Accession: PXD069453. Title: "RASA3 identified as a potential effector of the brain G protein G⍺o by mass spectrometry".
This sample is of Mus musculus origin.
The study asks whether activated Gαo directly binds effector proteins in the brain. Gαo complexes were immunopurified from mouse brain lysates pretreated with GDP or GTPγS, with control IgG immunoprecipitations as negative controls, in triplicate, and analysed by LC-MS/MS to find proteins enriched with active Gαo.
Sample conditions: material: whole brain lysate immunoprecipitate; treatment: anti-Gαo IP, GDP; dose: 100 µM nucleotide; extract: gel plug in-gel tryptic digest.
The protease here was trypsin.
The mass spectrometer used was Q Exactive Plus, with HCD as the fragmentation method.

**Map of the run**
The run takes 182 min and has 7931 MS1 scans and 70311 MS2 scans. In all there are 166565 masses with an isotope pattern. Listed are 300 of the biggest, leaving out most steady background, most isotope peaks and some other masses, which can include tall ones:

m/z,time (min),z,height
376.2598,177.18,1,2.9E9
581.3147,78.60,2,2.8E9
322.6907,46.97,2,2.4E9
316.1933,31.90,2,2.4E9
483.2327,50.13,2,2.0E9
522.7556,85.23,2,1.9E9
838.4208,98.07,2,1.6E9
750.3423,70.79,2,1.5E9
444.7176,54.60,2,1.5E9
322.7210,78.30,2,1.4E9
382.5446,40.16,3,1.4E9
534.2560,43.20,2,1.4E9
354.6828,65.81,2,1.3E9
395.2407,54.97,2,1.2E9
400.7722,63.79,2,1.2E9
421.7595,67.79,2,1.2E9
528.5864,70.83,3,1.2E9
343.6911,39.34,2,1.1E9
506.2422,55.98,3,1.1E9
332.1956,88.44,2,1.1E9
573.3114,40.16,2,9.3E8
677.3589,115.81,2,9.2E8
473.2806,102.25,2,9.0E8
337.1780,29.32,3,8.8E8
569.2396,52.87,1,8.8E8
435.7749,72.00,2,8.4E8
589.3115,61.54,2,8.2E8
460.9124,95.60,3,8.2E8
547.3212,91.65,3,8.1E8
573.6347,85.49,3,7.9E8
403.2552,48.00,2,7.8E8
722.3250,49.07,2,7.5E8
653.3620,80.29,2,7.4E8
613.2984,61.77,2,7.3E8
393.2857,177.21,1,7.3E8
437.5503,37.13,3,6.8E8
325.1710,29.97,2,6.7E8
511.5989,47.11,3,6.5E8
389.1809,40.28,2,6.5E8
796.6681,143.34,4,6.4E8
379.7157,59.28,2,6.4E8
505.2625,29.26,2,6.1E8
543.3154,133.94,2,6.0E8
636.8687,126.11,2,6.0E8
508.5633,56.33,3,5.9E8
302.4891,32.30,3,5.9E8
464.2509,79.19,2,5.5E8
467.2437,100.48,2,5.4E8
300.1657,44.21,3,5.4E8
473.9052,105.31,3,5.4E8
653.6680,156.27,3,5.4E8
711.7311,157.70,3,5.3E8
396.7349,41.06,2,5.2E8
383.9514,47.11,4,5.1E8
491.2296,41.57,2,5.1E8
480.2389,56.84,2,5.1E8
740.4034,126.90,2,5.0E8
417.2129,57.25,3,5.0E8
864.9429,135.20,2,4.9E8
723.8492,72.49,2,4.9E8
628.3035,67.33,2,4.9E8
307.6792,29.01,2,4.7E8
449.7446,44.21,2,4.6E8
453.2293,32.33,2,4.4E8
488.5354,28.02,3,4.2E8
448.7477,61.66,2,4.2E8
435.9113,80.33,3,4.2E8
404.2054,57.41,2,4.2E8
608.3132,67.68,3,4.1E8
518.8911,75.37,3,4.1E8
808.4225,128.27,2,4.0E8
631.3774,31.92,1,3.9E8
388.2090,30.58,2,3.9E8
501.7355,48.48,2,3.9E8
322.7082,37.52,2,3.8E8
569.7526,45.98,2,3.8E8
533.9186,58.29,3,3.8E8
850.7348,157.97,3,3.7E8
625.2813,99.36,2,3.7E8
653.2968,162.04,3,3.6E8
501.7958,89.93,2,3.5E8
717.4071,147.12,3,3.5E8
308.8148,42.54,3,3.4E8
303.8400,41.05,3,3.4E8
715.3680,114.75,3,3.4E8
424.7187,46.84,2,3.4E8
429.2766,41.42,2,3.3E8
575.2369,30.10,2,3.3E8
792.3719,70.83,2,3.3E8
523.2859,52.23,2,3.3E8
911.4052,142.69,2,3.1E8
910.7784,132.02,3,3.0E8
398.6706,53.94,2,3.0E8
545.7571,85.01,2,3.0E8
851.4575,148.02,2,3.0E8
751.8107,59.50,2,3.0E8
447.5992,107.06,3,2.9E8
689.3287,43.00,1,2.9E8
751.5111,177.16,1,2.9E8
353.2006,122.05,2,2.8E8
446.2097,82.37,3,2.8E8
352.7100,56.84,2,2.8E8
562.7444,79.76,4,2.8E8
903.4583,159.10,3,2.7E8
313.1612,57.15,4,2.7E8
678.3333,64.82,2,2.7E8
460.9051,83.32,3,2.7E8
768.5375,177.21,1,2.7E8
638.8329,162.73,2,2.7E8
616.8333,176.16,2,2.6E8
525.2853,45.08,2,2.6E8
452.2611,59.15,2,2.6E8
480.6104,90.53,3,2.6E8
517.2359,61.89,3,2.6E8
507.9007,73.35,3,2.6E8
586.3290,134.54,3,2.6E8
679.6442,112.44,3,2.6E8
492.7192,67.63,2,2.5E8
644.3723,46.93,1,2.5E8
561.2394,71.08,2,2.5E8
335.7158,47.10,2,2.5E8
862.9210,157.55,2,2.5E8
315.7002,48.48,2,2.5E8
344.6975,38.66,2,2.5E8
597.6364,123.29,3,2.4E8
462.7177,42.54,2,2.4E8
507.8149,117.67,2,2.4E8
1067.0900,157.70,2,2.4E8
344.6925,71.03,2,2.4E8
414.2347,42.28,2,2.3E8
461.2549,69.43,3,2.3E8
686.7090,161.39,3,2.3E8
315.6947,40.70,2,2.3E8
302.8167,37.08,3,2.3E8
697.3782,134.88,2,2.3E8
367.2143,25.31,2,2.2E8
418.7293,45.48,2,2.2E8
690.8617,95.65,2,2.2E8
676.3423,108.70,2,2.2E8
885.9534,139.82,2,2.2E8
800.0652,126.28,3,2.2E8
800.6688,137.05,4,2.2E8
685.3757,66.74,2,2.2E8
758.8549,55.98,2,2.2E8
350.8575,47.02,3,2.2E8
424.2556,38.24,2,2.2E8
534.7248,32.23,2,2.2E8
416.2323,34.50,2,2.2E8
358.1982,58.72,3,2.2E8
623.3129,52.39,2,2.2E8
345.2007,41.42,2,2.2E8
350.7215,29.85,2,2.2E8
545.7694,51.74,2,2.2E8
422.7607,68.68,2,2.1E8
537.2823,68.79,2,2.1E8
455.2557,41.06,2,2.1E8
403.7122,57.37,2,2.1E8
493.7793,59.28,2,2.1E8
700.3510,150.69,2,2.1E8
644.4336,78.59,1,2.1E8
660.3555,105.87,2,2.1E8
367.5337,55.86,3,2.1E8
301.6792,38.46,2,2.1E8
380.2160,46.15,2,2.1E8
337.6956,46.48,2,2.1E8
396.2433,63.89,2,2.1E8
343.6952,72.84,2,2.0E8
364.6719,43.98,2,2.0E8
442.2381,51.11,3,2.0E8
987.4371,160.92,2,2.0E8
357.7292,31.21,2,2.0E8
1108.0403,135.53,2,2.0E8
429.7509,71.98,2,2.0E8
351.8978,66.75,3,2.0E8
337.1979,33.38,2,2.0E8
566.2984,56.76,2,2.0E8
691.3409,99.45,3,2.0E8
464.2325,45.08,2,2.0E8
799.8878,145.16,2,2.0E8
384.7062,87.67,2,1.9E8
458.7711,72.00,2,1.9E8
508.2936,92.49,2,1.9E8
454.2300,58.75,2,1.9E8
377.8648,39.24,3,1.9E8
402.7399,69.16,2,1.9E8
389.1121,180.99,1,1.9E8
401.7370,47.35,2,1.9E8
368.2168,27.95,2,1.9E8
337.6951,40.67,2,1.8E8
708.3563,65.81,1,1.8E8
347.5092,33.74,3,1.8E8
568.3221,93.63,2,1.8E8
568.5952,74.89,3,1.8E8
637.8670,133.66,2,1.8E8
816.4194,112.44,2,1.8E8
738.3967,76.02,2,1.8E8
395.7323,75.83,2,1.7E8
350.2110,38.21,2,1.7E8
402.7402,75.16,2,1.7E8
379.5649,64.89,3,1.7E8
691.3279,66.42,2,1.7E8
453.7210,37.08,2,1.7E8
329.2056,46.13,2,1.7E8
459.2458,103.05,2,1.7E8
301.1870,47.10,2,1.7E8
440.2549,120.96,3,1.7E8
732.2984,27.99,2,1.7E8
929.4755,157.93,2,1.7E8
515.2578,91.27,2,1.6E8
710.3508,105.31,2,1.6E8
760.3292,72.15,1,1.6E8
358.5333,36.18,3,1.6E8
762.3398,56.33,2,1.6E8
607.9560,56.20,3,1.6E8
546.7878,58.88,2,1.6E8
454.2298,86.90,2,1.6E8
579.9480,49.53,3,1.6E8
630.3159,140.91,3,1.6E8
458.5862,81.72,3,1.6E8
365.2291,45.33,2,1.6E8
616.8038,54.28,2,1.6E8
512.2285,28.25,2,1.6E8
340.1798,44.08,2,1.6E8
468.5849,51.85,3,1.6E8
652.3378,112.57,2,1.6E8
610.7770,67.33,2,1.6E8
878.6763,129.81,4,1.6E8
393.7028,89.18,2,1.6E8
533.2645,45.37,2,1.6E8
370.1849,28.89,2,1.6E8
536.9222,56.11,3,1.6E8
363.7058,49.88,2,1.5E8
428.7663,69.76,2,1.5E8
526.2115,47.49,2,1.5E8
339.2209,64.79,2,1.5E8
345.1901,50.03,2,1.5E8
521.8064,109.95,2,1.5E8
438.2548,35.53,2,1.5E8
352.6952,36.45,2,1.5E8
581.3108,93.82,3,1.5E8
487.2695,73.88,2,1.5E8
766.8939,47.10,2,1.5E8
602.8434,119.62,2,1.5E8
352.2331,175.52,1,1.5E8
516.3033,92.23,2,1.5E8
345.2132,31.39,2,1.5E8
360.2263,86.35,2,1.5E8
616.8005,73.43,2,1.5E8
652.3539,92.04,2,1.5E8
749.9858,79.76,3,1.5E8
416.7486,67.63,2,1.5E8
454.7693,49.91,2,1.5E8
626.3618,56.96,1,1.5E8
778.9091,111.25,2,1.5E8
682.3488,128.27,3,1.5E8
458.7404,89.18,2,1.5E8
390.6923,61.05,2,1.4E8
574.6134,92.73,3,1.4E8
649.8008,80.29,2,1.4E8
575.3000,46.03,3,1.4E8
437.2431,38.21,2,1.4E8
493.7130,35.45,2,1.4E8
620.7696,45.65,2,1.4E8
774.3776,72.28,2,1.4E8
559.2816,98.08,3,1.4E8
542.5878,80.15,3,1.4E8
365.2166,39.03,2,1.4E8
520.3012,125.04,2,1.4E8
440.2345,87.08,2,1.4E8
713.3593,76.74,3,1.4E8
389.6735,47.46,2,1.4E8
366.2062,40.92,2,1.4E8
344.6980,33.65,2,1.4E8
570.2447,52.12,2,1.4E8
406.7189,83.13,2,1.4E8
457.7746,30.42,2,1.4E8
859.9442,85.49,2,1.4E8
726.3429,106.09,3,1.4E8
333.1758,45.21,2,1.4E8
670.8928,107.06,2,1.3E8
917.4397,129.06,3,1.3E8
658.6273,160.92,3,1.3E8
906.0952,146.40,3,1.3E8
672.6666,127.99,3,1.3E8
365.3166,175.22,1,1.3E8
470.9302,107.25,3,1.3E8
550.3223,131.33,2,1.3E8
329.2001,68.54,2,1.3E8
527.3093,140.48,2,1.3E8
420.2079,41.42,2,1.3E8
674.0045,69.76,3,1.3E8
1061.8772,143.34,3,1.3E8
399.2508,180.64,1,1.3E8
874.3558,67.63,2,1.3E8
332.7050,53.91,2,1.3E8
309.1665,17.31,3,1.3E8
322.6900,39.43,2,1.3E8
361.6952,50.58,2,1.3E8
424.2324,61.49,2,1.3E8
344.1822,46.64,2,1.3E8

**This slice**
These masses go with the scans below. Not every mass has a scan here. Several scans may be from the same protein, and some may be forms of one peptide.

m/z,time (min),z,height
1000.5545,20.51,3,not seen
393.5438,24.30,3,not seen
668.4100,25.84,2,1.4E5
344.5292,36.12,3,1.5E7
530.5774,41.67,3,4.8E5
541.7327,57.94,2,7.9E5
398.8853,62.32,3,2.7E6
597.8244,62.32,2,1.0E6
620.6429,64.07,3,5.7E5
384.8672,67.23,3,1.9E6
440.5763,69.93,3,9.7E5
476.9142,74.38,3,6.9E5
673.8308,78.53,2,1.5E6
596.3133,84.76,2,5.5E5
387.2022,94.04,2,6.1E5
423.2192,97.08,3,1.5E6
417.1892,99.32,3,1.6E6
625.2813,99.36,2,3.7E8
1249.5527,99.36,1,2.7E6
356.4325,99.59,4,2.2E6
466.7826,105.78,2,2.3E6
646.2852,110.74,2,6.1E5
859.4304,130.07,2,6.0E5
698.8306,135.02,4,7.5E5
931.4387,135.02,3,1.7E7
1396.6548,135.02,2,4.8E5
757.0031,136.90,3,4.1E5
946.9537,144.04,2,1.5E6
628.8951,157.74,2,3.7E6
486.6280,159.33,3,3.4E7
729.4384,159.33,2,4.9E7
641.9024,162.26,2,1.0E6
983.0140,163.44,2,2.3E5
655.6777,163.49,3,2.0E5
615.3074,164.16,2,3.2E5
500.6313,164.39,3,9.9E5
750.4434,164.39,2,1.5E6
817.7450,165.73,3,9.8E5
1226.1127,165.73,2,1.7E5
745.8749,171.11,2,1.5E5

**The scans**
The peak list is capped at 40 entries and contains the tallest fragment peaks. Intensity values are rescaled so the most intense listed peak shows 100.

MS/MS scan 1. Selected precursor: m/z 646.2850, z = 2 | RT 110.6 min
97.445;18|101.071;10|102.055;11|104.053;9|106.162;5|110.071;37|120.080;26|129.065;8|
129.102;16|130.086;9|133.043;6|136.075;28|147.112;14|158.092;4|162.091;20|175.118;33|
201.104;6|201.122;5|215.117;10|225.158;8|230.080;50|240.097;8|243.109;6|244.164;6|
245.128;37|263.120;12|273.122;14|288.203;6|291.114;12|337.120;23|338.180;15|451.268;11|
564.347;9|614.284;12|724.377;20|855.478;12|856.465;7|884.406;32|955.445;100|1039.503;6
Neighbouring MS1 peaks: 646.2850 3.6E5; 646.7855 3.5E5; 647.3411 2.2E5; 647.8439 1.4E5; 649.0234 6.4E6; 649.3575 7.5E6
Interpreted peaks:
M immonium: 104.053
C(cam) immonium: 133.043
Y immonium: 136.075
y1-NH3: 158.092
a1: 162.091
y1: 175.118
b2-CH4SO: 273.122
b2: 337.120
y2: 338.180
y3: 451.268
y4: 564.347
precursor-CH4SO++: 614.284
y5: 724.377
y6: 884.406
y7: 955.445
First choice: (+26)-YM(ox)AC(cam)C(cam)LLYR - 85%

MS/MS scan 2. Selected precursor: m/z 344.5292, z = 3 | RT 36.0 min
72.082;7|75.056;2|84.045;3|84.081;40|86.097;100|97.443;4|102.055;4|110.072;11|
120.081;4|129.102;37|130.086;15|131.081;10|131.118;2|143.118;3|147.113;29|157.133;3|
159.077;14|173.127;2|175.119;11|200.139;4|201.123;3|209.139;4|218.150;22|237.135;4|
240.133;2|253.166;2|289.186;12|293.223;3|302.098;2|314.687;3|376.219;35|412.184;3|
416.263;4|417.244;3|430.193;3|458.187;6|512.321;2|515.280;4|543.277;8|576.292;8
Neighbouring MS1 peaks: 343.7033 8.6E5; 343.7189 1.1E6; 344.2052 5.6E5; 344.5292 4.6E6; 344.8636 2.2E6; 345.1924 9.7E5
Interpreted peaks:
E-H2O immonium: 84.045
K-NH3 immonium: 84.081
L/I immonium: 86.097
E immonium: 102.055
y1-H2O: 129.102
y1-NH3: 130.086
y1: 147.113
y2-H2O: 200.139
y2-NH3: 201.123
y2: 218.150
b6++: 314.687
b5: 515.280
First choice: KLSEGLEGAK - 65%; else SADGVIVSGVK - 10%

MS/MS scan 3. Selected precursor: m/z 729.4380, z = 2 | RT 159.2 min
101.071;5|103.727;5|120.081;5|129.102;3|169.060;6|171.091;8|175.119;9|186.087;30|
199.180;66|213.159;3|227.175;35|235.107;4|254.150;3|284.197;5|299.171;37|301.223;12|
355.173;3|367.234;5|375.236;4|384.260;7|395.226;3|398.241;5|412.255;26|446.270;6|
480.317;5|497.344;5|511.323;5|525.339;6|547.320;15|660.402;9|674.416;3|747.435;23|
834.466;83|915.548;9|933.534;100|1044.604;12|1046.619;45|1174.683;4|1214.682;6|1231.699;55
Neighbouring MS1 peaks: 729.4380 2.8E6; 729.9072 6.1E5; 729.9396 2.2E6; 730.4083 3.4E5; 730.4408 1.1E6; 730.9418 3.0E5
Interpreted peaks:
Q immonium: 101.071
y1: 175.119
int. GQ: 186.087
a2: 199.180
int. IV: 213.159
b2: 227.175
b3: 284.197
int. IGQ: 299.171
y3: 375.236
a4: 384.260
b4-NH3: 395.226
int. GQIV: 398.241
b4: 412.255
y4: 446.270
a5: 497.344
b5: 525.339
y5: 547.320
y6: 660.402
y7: 747.435
y8: 834.466
y9: 933.534
y10: 1046.619
y11: 1174.683
y12-NH3: 1214.682
y12: 1231.699
First choice: LIGQIVSSITASLR - 99%

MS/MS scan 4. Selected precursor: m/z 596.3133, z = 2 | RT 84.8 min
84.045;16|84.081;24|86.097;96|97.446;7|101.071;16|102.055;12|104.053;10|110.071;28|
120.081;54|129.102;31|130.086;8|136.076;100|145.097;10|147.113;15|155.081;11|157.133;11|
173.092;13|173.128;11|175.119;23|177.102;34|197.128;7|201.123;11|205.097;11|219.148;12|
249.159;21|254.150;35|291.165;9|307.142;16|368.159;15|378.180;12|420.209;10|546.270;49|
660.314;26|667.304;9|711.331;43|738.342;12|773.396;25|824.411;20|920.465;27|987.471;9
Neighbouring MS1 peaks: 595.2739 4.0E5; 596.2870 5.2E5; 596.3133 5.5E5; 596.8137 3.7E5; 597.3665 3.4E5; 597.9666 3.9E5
Interpreted peaks:
K-NH3 immonium: 84.081
L/I immonium: 86.097
F immonium: 120.081
y1-H2O: 129.102
y1-NH3: 130.086
a2: 145.097
y1: 147.113
b2-H2O: 155.081
b2: 173.092
int. TV-CO: 173.128
int. TV: 201.123
b3-H2O: 254.150
y2: 307.142
y3: 378.180
y5: 546.270
y6: 660.314
y7: 773.396
y8: 920.465
First choice: ATVFLNPAAC(cam)K - 99%
Another precursor seems to contribute: GFYIYQEGSK (2+, m/z 596.29): b2 205.097, y3 291.165, b3 368.159, y4 420.209, y6 711.331, y7 824.411, y8 987.471

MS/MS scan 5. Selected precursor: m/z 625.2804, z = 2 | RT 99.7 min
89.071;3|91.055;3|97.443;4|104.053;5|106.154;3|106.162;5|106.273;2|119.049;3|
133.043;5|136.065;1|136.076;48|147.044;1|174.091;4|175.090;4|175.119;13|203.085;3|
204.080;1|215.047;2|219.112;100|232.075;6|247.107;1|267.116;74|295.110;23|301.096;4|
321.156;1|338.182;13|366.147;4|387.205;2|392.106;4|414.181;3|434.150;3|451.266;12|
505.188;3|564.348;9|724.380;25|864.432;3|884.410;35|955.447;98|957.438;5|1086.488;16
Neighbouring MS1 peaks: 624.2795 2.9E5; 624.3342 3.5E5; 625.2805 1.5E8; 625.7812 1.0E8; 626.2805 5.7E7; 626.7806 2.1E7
Compared with scan 1, this peptide measures about 42.01 Da lighter. The peaks in common include scan 1's y1, y2, y3, y4, y5, y6 and y7. Shifted by that mass: that scan's b2 to 295.110.
Interpreted peaks:
M immonium: 104.053
C(cam) immonium: 133.043
Y immonium: 136.076
int. MA-CO: 175.090
y1: 175.119
int. MA: 203.085
int. AC(cam)-CO: 204.080
int. AC(cam): 232.075
a2: 267.116
b2: 295.110
y2-NH3: 321.156
y2: 338.182
b3: 366.147
int. C(cam)LL: 387.205
int. AC(cam)C(cam): 392.106
int. C(cam)C(cam)L: 434.150
y3: 451.266
int. AC(cam)C(cam)L: 505.188
y4: 564.348
y5: 724.380
y6: 884.410
y7: 955.447
y8: 1086.488
First choice: YMAC(cam)C(cam)LLYR - 99%

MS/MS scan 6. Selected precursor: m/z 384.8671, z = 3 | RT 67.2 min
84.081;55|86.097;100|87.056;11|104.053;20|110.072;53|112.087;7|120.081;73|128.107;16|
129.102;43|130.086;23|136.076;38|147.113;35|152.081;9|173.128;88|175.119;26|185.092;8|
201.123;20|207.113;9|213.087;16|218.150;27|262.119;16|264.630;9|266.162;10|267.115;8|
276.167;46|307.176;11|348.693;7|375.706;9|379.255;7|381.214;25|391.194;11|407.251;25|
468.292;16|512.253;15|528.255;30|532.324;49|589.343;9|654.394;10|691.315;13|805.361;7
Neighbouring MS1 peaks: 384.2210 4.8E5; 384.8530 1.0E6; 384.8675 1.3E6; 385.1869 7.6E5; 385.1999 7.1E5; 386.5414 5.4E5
Interpreted peaks:
K-NH3 immonium: 84.081
L/I immonium: 86.097
M immonium: 104.053
H immonium: 110.072
F immonium: 120.081
y1-H2O: 129.102
y1-NH3: 130.086
Y immonium: 136.076
y1: 147.113
y2-NH3: 201.123
y2: 218.150
b4++: 264.630
b2: 266.162
y3: 381.214
int. KFD: 391.194
y4: 512.253
b4: 528.255
First choice: HKFDLMYAK - 99%

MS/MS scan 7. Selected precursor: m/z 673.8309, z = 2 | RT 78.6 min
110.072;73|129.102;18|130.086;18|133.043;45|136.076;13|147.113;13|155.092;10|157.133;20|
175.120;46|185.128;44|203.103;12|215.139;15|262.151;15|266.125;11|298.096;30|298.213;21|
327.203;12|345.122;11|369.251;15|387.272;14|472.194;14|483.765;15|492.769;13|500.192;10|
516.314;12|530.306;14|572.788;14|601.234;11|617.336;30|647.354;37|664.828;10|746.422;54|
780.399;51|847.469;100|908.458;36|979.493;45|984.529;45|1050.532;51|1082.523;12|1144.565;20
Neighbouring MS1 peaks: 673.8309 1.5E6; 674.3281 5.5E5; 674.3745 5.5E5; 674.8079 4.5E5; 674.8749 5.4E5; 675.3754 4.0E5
Interpreted peaks:
H immonium: 110.072
C(cam) immonium: 133.043
y1: 175.120
b2: 203.103
int. C(cam)H: 298.096
b3-H2O: 345.122
y3: 387.272
a4: 472.194
y8-H2O++: 483.765
y8++: 492.769
b4: 500.192
y4: 516.314
y9++: 572.788
b5: 601.234
y5: 647.354
precursor-H2O++: 664.828
y6: 746.422
y7: 847.469
y8: 984.529
y9: 1144.565
First choice: TTC(cam)HTVMEVLR - 99%

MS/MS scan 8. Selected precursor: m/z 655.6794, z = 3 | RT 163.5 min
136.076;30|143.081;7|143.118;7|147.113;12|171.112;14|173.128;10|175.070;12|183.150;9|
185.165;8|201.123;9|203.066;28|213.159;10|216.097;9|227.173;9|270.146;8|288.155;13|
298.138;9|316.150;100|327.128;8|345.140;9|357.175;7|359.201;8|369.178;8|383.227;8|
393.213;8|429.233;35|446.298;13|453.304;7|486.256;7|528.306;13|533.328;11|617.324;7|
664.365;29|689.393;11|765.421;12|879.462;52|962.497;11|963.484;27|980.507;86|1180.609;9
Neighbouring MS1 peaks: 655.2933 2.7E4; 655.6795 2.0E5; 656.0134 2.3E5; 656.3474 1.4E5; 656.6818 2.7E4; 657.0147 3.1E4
Interpreted peaks:
int. AA: 143.081
int. VA-CO: 143.118
y1: 147.113
int. VA: 171.112
int. SI-CO: 173.128
a2: 175.070
int. LV-CO: 185.165
int. SI: 201.123
b2: 203.066
int. LV: 213.159
int. TN: 216.097
int. LL: 227.173
a3: 288.155
b3-H2O: 298.138
b3: 316.150
int. AADS: 345.140
int. VAAD: 357.175
b4: 429.233
y4: 446.298
b5: 528.306
y5: 533.328
y6: 664.365
y7: 765.421
y8: 879.462
y9-H2O: 962.497
y9-NH3: 963.484
y9: 980.507
y11: 1180.609
First choice: SDLLVAADSITNTMSSLVK - 99%

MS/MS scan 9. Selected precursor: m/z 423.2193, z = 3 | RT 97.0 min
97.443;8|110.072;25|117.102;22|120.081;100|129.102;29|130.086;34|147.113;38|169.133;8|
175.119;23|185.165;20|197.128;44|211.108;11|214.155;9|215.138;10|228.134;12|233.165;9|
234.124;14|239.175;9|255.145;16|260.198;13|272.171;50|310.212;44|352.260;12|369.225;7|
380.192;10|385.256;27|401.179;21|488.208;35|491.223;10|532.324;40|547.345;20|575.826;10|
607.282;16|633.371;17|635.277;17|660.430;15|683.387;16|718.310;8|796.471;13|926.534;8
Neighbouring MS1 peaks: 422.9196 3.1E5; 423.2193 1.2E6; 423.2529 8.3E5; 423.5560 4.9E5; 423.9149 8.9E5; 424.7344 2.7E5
Interpreted peaks:
F immonium: 120.081
y1: 175.119
y2-NH3: 255.145
y2: 272.171
y3: 385.256
b3: 401.179
b4: 488.208
y4: 532.324
a5: 607.282
y5: 633.371
b5: 635.277
b6-H2O: 718.310
First choice: REDSFTFIPR - 99%

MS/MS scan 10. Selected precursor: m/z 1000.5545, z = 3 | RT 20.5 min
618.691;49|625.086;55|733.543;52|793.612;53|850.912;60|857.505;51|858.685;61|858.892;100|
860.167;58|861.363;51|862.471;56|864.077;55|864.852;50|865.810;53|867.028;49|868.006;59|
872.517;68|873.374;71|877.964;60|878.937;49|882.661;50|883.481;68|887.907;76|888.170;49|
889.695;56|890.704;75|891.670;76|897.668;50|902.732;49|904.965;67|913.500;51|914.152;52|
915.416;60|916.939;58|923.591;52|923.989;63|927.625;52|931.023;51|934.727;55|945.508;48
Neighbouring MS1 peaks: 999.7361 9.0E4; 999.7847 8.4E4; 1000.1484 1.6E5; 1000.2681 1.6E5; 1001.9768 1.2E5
Interpreted peaks: nothing assigned
First choice: not identified

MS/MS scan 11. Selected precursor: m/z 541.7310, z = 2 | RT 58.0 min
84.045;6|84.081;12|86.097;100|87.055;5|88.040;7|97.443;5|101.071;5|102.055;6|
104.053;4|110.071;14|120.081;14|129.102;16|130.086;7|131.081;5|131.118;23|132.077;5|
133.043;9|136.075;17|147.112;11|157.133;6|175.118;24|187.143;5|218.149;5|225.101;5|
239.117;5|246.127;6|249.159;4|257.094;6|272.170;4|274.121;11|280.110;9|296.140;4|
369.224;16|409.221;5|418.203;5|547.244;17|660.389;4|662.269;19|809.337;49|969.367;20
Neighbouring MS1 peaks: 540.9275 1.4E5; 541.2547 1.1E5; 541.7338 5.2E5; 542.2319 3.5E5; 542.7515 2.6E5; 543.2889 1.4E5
Interpreted peaks:
E-H2O immonium: 84.045
L/I immonium: 86.097
N immonium: 87.055
D immonium: 88.040
E immonium: 102.055
F immonium: 120.081
C(cam) immonium: 133.043
y1: 175.118
a2: 246.127
b2: 274.121
y3: 418.203
y4: 547.244
y5: 662.269
y6: 809.337
y7: 969.367
First choice: IC(cam)FDENER - 99%

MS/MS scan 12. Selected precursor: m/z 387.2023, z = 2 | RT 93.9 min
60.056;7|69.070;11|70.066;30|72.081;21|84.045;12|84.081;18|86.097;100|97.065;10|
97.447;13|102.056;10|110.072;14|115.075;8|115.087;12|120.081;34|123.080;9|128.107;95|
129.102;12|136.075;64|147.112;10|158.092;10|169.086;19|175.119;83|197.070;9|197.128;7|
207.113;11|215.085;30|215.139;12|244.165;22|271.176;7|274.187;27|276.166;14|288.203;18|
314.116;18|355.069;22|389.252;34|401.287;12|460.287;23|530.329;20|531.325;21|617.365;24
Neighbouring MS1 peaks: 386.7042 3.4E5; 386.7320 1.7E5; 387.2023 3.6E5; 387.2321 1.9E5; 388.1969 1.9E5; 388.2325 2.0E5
Interpreted peaks:
V immonium: 72.081
L/I immonium: 86.097
y1-NH3: 158.092
y1: 175.119
a2: 215.085
y2: 276.166
b3: 314.116
y3: 389.252
y4: 460.287
y5: 531.325
First choice: C(pyrocam)VAALTR - 75%

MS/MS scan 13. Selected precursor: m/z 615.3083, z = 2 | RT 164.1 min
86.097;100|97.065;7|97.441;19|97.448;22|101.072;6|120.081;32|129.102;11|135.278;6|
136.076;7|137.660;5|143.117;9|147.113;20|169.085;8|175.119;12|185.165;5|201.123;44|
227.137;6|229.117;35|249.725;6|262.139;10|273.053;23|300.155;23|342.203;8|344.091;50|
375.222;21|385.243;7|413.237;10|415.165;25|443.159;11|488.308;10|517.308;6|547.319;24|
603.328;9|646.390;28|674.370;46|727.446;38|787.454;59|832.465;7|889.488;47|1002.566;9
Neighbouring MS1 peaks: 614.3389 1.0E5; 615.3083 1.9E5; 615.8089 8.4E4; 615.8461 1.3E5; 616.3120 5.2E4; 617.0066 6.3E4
Interpreted peaks:
L/I immonium: 86.097
y1-H2O: 129.102
y1: 147.113
int. DI-CO: 201.123
int. DI: 229.117
y2: 262.139
b2: 273.053
int. EAV: 300.155
int. DIL: 342.203
b3: 344.091
y3: 375.222
int. EAVI: 413.237
a4: 415.165
b4: 443.159
y4: 488.308
y5: 603.328
y6: 674.370
y7: 787.454
First choice: C(pyrocam)EAVIADILDK - 75%

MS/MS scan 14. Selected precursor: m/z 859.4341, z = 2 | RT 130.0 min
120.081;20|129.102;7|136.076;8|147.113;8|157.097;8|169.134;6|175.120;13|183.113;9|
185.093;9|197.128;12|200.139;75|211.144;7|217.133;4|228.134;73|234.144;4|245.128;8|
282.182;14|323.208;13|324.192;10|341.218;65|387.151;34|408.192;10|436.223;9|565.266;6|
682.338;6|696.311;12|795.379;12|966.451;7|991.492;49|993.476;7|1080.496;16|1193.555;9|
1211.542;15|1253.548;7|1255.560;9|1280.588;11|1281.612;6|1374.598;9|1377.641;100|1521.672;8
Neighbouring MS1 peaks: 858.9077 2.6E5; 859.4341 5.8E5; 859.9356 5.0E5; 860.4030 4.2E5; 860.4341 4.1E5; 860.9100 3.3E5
Interpreted peaks:
y1-H2O: 129.102
y1: 147.113
int. PS-CO: 157.097
int. PV-CO: 169.134
int. PS: 185.093
int. PV: 197.128
a2: 200.139
int. LP: 211.144
b2: 228.134
y2: 234.144
b3-H2O: 323.208
b3-NH3: 324.192
b3: 341.218
int. PSSD: 387.151
y4: 436.223
y5: 565.266
y6: 696.311
y7: 795.379
y9: 991.492
y11: 1193.555
y12: 1280.588
y13: 1377.641
First choice: NLLPSSDPVVMEMASK - 90%

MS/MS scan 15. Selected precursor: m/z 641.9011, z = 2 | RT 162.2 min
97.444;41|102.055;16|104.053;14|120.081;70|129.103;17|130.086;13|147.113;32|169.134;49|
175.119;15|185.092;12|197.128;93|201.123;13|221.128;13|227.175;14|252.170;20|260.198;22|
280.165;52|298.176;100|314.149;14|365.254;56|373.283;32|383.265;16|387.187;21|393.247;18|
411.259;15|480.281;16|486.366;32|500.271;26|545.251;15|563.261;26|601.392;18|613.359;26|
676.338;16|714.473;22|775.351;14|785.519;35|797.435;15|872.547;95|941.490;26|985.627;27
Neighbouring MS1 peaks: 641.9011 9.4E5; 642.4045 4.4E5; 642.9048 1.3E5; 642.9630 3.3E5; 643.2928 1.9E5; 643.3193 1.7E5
Interpreted peaks:
y1-H2O: 129.103
y1-NH3: 130.086
y1: 147.113
a2: 169.134
b2: 197.128
int. LS: 201.123
int. IL: 227.175
y2: 260.198
b3-H2O: 280.165
b3: 298.176
y3: 373.283
a4: 383.265
int. SALD: 387.187
b4-H2O: 393.247
b4: 411.259
b5-H2O: 480.281
y4: 486.366
y5: 601.392
y6: 714.473
y7: 785.519
b8: 797.435
y8: 872.547
y9: 985.627
First choice: (+26)-LGTLSALDILIK - 90%

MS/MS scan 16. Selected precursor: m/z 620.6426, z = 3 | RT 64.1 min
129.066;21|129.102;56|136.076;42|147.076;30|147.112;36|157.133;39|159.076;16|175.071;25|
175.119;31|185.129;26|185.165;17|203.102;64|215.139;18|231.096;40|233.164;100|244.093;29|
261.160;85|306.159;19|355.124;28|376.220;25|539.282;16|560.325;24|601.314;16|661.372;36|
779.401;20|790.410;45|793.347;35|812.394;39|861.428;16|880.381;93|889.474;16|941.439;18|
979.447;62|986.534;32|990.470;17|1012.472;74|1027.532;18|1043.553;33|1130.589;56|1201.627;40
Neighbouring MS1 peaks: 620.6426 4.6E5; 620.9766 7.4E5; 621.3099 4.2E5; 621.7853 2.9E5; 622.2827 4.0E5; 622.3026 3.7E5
Interpreted peaks:
y1-H2O: 129.102
a2: 147.076
y1: 147.112
b2: 175.071
int. GDA: 244.093
y5: 560.325
y12++: 601.314
y6: 661.372
y16++: 779.401
y7: 790.410
y8: 889.474
y9: 986.534
y10: 1043.553
y11: 1130.589
y12: 1201.627
First choice: SSQGDALASGPVETGPMKK - 99%

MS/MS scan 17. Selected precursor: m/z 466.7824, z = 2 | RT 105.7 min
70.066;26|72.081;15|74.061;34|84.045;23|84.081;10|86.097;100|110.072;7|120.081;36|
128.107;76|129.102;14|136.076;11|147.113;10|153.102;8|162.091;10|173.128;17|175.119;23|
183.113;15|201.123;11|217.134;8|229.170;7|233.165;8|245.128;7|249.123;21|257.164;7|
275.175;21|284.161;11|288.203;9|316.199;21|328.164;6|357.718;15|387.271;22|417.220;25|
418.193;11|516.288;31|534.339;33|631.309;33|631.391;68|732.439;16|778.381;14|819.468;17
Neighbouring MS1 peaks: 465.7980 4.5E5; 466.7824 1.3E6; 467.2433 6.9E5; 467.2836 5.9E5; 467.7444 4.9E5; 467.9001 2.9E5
Interpreted peaks:
P immonium: 70.066
V immonium: 72.081
T immonium: 74.061
L/I immonium: 86.097
F immonium: 120.081
a2: 173.128
y1: 175.119
b2-H2O: 183.113
b2: 201.123
int. PF-CO: 217.134
int. PF: 245.128
b3-H2O: 284.161
y2: 288.203
y5++: 316.199
y6-H2O++: 357.718
y3: 387.271
y4: 534.339
y5: 631.391
y6: 732.439
y7: 819.468
First choice: LSTPFVIR - 99%

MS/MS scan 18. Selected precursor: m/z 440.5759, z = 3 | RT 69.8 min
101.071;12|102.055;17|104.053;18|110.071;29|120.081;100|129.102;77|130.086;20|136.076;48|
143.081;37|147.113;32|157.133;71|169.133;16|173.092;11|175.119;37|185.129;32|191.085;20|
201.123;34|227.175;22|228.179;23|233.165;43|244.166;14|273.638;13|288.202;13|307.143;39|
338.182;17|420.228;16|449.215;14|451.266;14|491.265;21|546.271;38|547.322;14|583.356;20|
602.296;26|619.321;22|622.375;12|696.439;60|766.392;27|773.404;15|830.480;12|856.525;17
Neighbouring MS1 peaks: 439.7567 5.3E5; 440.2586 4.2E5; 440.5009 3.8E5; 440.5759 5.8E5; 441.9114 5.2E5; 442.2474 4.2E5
Against scan 4, the neutral mass is about 128.09 Da heavier. Shared peaks include that scan's y1, y2, y5 and y7.
Interpreted peaks:
F immonium: 120.081
y1-H2O: 129.102
y1-NH3: 130.086
y1: 147.113
y5++: 273.638
y2: 307.143
y4: 449.215
y5: 546.271
b5: 547.322
y7: 773.404
First choice: KATVFLNPAAC(cam)K - 90%

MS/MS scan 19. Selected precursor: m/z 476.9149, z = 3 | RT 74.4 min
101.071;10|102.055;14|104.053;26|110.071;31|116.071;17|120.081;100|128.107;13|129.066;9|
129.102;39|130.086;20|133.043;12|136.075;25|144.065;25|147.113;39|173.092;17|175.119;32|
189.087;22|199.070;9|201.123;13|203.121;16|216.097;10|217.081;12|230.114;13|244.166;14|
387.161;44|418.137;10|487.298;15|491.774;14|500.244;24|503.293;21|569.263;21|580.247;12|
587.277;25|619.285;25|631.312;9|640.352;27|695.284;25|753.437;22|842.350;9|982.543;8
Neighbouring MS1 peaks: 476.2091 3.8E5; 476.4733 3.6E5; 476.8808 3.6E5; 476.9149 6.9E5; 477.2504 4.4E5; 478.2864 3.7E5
Interpreted peaks:
Q immonium: 101.071
M immonium: 104.053
H immonium: 110.071
y1: 175.119
a2: 189.087
b2-H2O: 199.070
b2: 217.081
y8++: 491.774
y4: 503.293
y5: 640.352
y6: 753.437
y8: 982.543
First choice: DTMVTQLHSQIR - 99%
Another precursor seems to contribute: RDDLSFC(cam)QEMK (3+, m/z 476.88): y1 147.113, b3 387.161, b4 500.244, b5 587.277, y5 695.284, y6 842.350

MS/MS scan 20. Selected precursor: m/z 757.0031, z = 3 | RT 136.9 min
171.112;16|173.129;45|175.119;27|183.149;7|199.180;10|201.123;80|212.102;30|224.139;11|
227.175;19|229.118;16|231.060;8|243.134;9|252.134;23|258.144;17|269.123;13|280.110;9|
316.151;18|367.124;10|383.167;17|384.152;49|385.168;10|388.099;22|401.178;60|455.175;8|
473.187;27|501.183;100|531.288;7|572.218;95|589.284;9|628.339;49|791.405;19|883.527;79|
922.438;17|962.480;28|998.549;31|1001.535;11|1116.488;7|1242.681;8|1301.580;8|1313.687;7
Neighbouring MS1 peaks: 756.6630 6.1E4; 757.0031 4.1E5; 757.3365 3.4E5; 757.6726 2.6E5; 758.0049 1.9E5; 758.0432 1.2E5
Interpreted peaks: nothing assigned
First choice: unidentified

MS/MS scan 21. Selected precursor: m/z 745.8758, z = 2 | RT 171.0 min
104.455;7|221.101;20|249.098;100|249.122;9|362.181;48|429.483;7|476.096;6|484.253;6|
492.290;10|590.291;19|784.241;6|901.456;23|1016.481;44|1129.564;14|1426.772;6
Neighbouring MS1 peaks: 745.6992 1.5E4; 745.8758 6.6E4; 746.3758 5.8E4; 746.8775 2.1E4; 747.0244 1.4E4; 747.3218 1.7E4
Interpreted peaks:
a2: 221.101
b2: 249.098
b3: 362.181
y4: 492.290
b5: 590.291
y7: 901.456
y8: 1016.481
y9: 1129.564
First choice: (pyro)-QHLLDFFDIFGR - 90%

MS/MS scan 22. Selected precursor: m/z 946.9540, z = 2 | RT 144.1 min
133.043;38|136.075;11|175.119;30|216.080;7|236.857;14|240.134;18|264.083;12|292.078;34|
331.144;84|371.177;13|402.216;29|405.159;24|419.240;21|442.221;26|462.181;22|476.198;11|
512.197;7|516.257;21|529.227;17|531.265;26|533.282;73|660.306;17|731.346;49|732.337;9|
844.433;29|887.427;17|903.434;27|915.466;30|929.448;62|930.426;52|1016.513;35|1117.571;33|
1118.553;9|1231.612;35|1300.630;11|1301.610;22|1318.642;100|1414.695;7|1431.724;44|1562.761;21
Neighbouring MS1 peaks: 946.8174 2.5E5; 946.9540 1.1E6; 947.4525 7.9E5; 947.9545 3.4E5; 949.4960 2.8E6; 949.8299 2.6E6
Interpreted peaks: nothing assigned
First choice: not identified

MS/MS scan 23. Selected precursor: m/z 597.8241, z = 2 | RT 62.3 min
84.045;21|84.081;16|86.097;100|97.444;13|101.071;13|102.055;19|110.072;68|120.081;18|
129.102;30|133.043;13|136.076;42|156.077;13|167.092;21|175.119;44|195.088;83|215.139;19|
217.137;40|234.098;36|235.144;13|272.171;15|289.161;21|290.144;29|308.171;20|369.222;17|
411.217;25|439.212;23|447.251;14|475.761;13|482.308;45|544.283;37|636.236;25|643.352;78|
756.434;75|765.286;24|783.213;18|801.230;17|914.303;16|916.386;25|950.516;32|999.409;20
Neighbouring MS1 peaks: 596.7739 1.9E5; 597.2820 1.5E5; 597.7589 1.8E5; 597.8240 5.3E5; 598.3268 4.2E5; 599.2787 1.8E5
Interpreted peaks:
L/I immonium: 86.097
H immonium: 110.072
int. GH-CO: 167.092
y1: 175.119
int. GH: 195.088
a2: 217.137
y2: 272.171
int. LGH: 308.171
a4: 411.217
b4: 439.212
y8++: 447.251
y9++: 475.761
y5: 544.283
y6: 643.352
y7: 756.434
y9: 950.516
First choice: MLGHLVSNAPR - 99%

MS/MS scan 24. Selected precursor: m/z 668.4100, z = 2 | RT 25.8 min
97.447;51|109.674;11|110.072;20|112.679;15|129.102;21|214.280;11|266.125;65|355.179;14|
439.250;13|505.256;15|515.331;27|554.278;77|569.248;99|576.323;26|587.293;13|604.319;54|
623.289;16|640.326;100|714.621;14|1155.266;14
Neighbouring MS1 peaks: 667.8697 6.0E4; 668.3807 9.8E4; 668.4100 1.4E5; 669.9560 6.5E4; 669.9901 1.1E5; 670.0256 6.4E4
Interpreted peaks: nothing assigned
First choice: unidentified

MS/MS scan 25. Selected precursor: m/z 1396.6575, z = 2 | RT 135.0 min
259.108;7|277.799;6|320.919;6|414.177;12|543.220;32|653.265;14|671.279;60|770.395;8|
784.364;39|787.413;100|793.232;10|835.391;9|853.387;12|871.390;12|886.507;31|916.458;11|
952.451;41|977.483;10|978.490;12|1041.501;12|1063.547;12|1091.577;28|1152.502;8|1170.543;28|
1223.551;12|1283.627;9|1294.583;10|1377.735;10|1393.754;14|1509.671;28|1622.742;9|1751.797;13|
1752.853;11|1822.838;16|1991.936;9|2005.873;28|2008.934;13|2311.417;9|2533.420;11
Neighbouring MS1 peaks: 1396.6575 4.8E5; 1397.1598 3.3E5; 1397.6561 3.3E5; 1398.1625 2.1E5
Interpreted peaks:
b2-H2O: 259.108
b3: 414.177
b4: 543.220
b5-H2O: 653.265
b5: 671.279
y7-NH3: 770.395
b6: 784.364
y7: 787.413
b7-H2O: 853.387
b7: 871.390
y8: 916.458
b8-H2O: 952.451
b9: 1041.501
b10: 1170.543
y10: 1223.551
b11: 1283.627
y11: 1294.583
y13: 1509.671
y14: 1622.742
y15: 1751.797
y16: 1822.838
y18-NH3: 1991.936
b17: 2005.873
y18: 2008.934
First choice: (ac)-AYHEQLSVAEITNAC(cam)FEPANQMVK - 90%

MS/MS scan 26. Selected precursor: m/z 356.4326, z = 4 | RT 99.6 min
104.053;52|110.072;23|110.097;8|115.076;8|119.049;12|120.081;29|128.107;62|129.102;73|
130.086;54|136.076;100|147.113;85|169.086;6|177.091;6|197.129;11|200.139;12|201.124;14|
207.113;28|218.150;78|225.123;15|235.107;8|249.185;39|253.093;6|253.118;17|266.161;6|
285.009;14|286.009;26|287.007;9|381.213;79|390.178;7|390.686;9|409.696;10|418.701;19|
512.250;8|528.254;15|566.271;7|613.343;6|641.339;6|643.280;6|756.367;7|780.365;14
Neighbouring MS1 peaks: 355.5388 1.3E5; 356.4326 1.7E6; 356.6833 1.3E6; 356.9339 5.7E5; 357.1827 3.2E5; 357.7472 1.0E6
Interpreted peaks: nothing assigned
First choice: no confident match

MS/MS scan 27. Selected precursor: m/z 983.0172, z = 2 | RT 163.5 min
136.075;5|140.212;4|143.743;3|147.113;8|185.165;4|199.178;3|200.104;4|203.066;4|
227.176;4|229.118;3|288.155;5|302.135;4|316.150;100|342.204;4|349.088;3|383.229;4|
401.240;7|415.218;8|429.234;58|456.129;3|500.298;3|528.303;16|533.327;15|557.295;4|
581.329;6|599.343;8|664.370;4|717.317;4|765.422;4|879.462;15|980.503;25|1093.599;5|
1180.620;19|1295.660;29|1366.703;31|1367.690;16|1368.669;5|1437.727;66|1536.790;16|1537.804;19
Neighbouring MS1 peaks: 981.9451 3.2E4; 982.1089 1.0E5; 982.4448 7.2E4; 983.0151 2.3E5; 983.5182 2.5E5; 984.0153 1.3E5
The same neutral mass as scan 8, at another charge and at about the same time. Shared peaks include that scan's b5, y1, y5, y6, y7, y8, y9 and y11.
Interpreted peaks:
y1: 147.113
b2: 203.066
int. LL: 227.176
int. DL: 229.118
a3: 288.155
b3: 316.150
int. DLL: 342.204
a4: 401.240
b4: 429.234
b5: 528.303
y5: 533.327
b6-H2O: 581.329
b6: 599.343
y6: 664.370
y7: 765.422
y8: 879.462
y9: 980.503
y10: 1093.599
y11: 1180.620
y12: 1295.660
y13: 1366.703
y14: 1437.727
y15: 1536.790
y15 13C: 1537.804
First choice: SDLLVAADSITNTMSSLVK - 99%

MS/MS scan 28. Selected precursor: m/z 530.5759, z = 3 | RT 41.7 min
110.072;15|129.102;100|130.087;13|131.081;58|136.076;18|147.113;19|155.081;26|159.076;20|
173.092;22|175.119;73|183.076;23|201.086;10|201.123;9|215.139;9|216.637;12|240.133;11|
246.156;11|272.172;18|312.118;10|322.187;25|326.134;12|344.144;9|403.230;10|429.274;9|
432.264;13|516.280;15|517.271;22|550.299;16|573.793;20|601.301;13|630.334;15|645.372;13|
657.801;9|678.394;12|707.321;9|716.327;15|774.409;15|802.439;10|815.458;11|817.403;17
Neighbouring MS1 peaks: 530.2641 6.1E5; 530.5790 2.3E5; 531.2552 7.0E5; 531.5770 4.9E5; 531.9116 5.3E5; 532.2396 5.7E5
Interpreted peaks:
H immonium: 110.072
a2: 131.081
b2: 159.076
y1: 175.119
y2: 322.187
y4: 550.299
y5: 678.394
y11-H2O++: 707.321
y11++: 716.327
y6: 815.458
First choice: SAEDENEHKVEFR - 99%

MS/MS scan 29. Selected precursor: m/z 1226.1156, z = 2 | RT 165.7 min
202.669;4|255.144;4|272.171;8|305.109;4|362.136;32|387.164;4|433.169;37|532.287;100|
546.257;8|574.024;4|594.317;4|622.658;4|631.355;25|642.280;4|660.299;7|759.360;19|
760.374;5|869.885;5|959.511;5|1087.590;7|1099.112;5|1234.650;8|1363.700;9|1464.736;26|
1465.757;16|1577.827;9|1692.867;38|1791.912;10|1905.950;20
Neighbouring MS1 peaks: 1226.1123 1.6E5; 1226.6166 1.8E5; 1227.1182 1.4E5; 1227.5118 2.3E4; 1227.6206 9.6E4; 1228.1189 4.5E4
Interpreted peaks:
y2-NH3: 255.144
y2: 272.171
b2: 305.109
b3: 362.136
b4: 433.169
y4: 532.287
b5: 546.257
y5: 631.355
b6-H2O: 642.280
b6: 660.299
b7: 759.360
y9: 1087.590
y10: 1234.650
y11: 1363.700
y12: 1464.736
y13: 1577.827
y14: 1692.867
y15: 1791.912
y16: 1905.950
First choice: (ac)-FDGALNVDLTEFQTNLVPYPR - 90%

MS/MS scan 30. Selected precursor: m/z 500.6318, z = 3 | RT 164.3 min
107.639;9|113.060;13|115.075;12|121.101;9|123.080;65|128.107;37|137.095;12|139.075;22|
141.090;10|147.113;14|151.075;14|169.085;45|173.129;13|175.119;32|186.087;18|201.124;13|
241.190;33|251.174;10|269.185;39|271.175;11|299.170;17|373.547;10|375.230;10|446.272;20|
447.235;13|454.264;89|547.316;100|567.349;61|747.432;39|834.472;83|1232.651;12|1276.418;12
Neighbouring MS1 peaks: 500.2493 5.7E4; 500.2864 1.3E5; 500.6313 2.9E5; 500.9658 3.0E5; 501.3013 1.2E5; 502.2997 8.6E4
Compared with scan 3, this peptide measures about 42.01 Da heavier. Recurring here: scan 3's y1, y3, y4, y5, y7 and y8. Moved by the same mass: that scan's b2 to 269.185, b4 to 454.264, b5 to 567.349.
Interpreted peaks:
a1: 128.107
int. SI-CO: 173.129
y1: 175.119
int. GQ: 186.087
int. SI: 201.124
a2: 241.190
b2-H2O: 251.174
b2: 269.185
y2-NH3: 271.175
int. IGQ: 299.170
y3: 375.230
y4: 446.272
b4: 454.264
y5: 547.316
b5: 567.349
y7: 747.432
y8: 834.472
First choice: (ac)-LIGQIVSSITASLR - 85%

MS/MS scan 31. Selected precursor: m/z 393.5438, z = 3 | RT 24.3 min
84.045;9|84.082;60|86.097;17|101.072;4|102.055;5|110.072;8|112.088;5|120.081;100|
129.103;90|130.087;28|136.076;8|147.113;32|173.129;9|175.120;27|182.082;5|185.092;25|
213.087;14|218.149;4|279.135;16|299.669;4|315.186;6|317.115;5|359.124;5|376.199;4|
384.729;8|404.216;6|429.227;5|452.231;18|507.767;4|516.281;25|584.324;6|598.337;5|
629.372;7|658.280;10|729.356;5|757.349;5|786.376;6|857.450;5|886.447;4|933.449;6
Interpreted peaks:
E-H2O immonium: 84.045
K-NH3 immonium: 84.082
E immonium: 102.055
R-NH3 immonium: 112.088
F immonium: 120.081
y1-H2O: 129.103
y1-NH3: 130.087
y1: 147.113
y7++: 452.231
y8-NH3++: 507.767
y8++: 516.281
b7: 933.449
First choice: FKEREENVK - 99%

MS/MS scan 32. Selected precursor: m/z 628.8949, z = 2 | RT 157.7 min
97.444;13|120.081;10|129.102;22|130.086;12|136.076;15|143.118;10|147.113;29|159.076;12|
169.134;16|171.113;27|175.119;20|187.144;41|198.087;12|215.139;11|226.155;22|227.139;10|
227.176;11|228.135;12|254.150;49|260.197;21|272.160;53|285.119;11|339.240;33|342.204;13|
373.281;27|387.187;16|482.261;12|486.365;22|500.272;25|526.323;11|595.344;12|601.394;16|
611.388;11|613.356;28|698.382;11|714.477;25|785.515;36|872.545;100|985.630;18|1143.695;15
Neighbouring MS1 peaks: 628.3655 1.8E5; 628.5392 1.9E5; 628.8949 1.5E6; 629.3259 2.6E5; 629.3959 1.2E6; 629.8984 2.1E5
Against scan 15, this peptide measures about 26.01 Da lighter. Recurring here: that scan's y2, y3, y4, y5, y6, y7, y8 and y9. Moved by the same mass: that scan's b2 to 171.113, b3 to 272.160.
Interpreted peaks:
y1-H2O: 129.102
y1-NH3: 130.086
a2: 143.118
y1: 147.113
int. GT: 159.076
b2: 171.113
int. TL-CO: 187.144
int. TL: 215.139
int. IL: 227.176
b3-H2O: 254.150
y2: 260.197
b3: 272.160
int. LDI: 342.204
y3: 373.281
int. SALD: 387.187
y4: 486.365
y5: 601.394
y6: 714.477
y7: 785.515
y8: 872.545
y9: 985.630
y11: 1143.695
First choice: LGTLSALDILIK - 99%

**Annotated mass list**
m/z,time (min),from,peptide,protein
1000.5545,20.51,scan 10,not assigned,-
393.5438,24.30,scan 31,FKEREENVK,Cand1 (or a close relative)
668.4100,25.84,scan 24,not assigned,-
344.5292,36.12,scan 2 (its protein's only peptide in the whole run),KLSEGLEGAK (uncertain),"Ears2, if the peptide is right (rests on one peptide)"
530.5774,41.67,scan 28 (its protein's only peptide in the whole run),SAEDENEHKVEFR,Kctd3 (rests on one peptide)
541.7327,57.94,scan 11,IC(cam)FDENER,Gucy1a2
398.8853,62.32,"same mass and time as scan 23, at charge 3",MLGHLVSNAPR,Mtor
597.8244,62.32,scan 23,MLGHLVSNAPR,Mtor
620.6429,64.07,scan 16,SSQGDALASGPVETGPMKK,Mtor
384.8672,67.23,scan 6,HKFDLMYAK,Tuba1a (or a close relative)
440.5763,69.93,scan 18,KATVFLNPAAC(cam)K,Agk
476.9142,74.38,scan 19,DTMVTQLHSQIR,Tsc1
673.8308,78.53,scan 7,TTC(cam)HTVMEVLR,Mtor
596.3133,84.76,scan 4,ATVFLNPAAC(cam)K,Agk
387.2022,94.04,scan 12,C(pyrocam)VAALTR (uncertain),"Cand1, if the peptide is right"
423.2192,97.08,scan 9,REDSFTFIPR,Gucy1a2
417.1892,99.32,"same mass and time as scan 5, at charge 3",YMAC(cam)C(cam)LLYR,Tuba1a (or a close relative)
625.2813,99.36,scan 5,YMAC(cam)C(cam)LLYR,Tuba1a (or a close relative)
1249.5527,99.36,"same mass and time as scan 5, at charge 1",YMAC(cam)C(cam)LLYR,Tuba1a (or a close relative)
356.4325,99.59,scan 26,not assigned,-
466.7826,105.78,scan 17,LSTPFVIR,Gucy1a2
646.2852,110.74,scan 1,(+26)-YM(ox)AC(cam)C(cam)LLYR,Tuba1a (or a close relative)
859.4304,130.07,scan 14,NLLPSSDPVVMEMASK,Mtor
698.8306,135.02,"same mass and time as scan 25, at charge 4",(ac)-AYHEQLSVAEITNAC(cam)FEPANQMVK,Tuba1a (or a close relative)
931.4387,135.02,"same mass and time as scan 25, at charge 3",(ac)-AYHEQLSVAEITNAC(cam)FEPANQMVK,Tuba1a (or a close relative)
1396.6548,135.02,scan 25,(ac)-AYHEQLSVAEITNAC(cam)FEPANQMVK,Tuba1a (or a close relative)
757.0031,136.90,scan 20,not assigned,-
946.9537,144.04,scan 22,not assigned,-
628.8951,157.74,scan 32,LGTLSALDILIK,Cand1
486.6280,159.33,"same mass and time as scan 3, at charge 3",LIGQIVSSITASLR,Tuba1a (or a close relative)
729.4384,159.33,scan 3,LIGQIVSSITASLR,Tuba1a (or a close relative)
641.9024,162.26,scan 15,(+26)-LGTLSALDILIK,Cand1
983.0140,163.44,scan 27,SDLLVAADSITNTMSSLVK,Dtna
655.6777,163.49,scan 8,SDLLVAADSITNTMSSLVK,Dtna
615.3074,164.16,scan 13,C(pyrocam)EAVIADILDK (uncertain),"Hsd17b4, if the peptide is right"
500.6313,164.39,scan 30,(ac)-LIGQIVSSITASLR,Tuba1a (or a close relative)
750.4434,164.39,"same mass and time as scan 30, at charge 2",(ac)-LIGQIVSSITASLR,Tuba1a (or a close relative)
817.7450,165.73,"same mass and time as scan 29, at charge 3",(ac)-FDGALNVDLTEFQTNLVPYPR,Tuba1a (or a close relative)
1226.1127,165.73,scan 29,(ac)-FDGALNVDLTEFQTNLVPYPR,Tuba1a (or a close relative)
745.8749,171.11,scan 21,(pyro)-QHLLDFFDIFGR,Tsc1

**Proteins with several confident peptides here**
- Scans 1, 3, 5, 6, 25, 29 and 30: 5 peptides of Tubulin alpha-1A chain (Tuba1a, P68369). These scans cover residues 230-264, 281-304, 312-320 and 393-401 of its 451 residues. Each could also come from a close relative.
- Scans 4 and 18: 2 peptides of Acylglycerol kinase, mitochondrial (Agk, Q9ESW4). These scans cover residues 62-73 of its 421 residues.
- Scans 7, 14, 16 and 23: 4 peptides of Serine/threonine-protein kinase mTOR (Mtor, Q9JLN9). These scans cover residues 113-128, 756-766, 1239-1257 and 2398-2408 of its 2549 residues.
- Scans 9, 11 and 17: 3 peptides of Guanylate cyclase soluble subunit alpha-2 (Gucy1a2, F8VQK3). These scans cover residues 178-185, 380-387 and 666-675 of its 730 residues.
- Scans 15, 31 and 32: 2 peptides of Cullin-associated NEDD8-dissociated protein 1 (Cand1, Q6ZQ38). These scans cover residues 383-391 and 668-679 of its 1230 residues. 1 of the peptides could also come from a close relative. Scan 12 may belong here too.
- Scans 19 and 21: 2 peptides of Hamartin (Tsc1, Q9EP53). These scans cover residues 149-160 and 766-777 of its 1161 residues.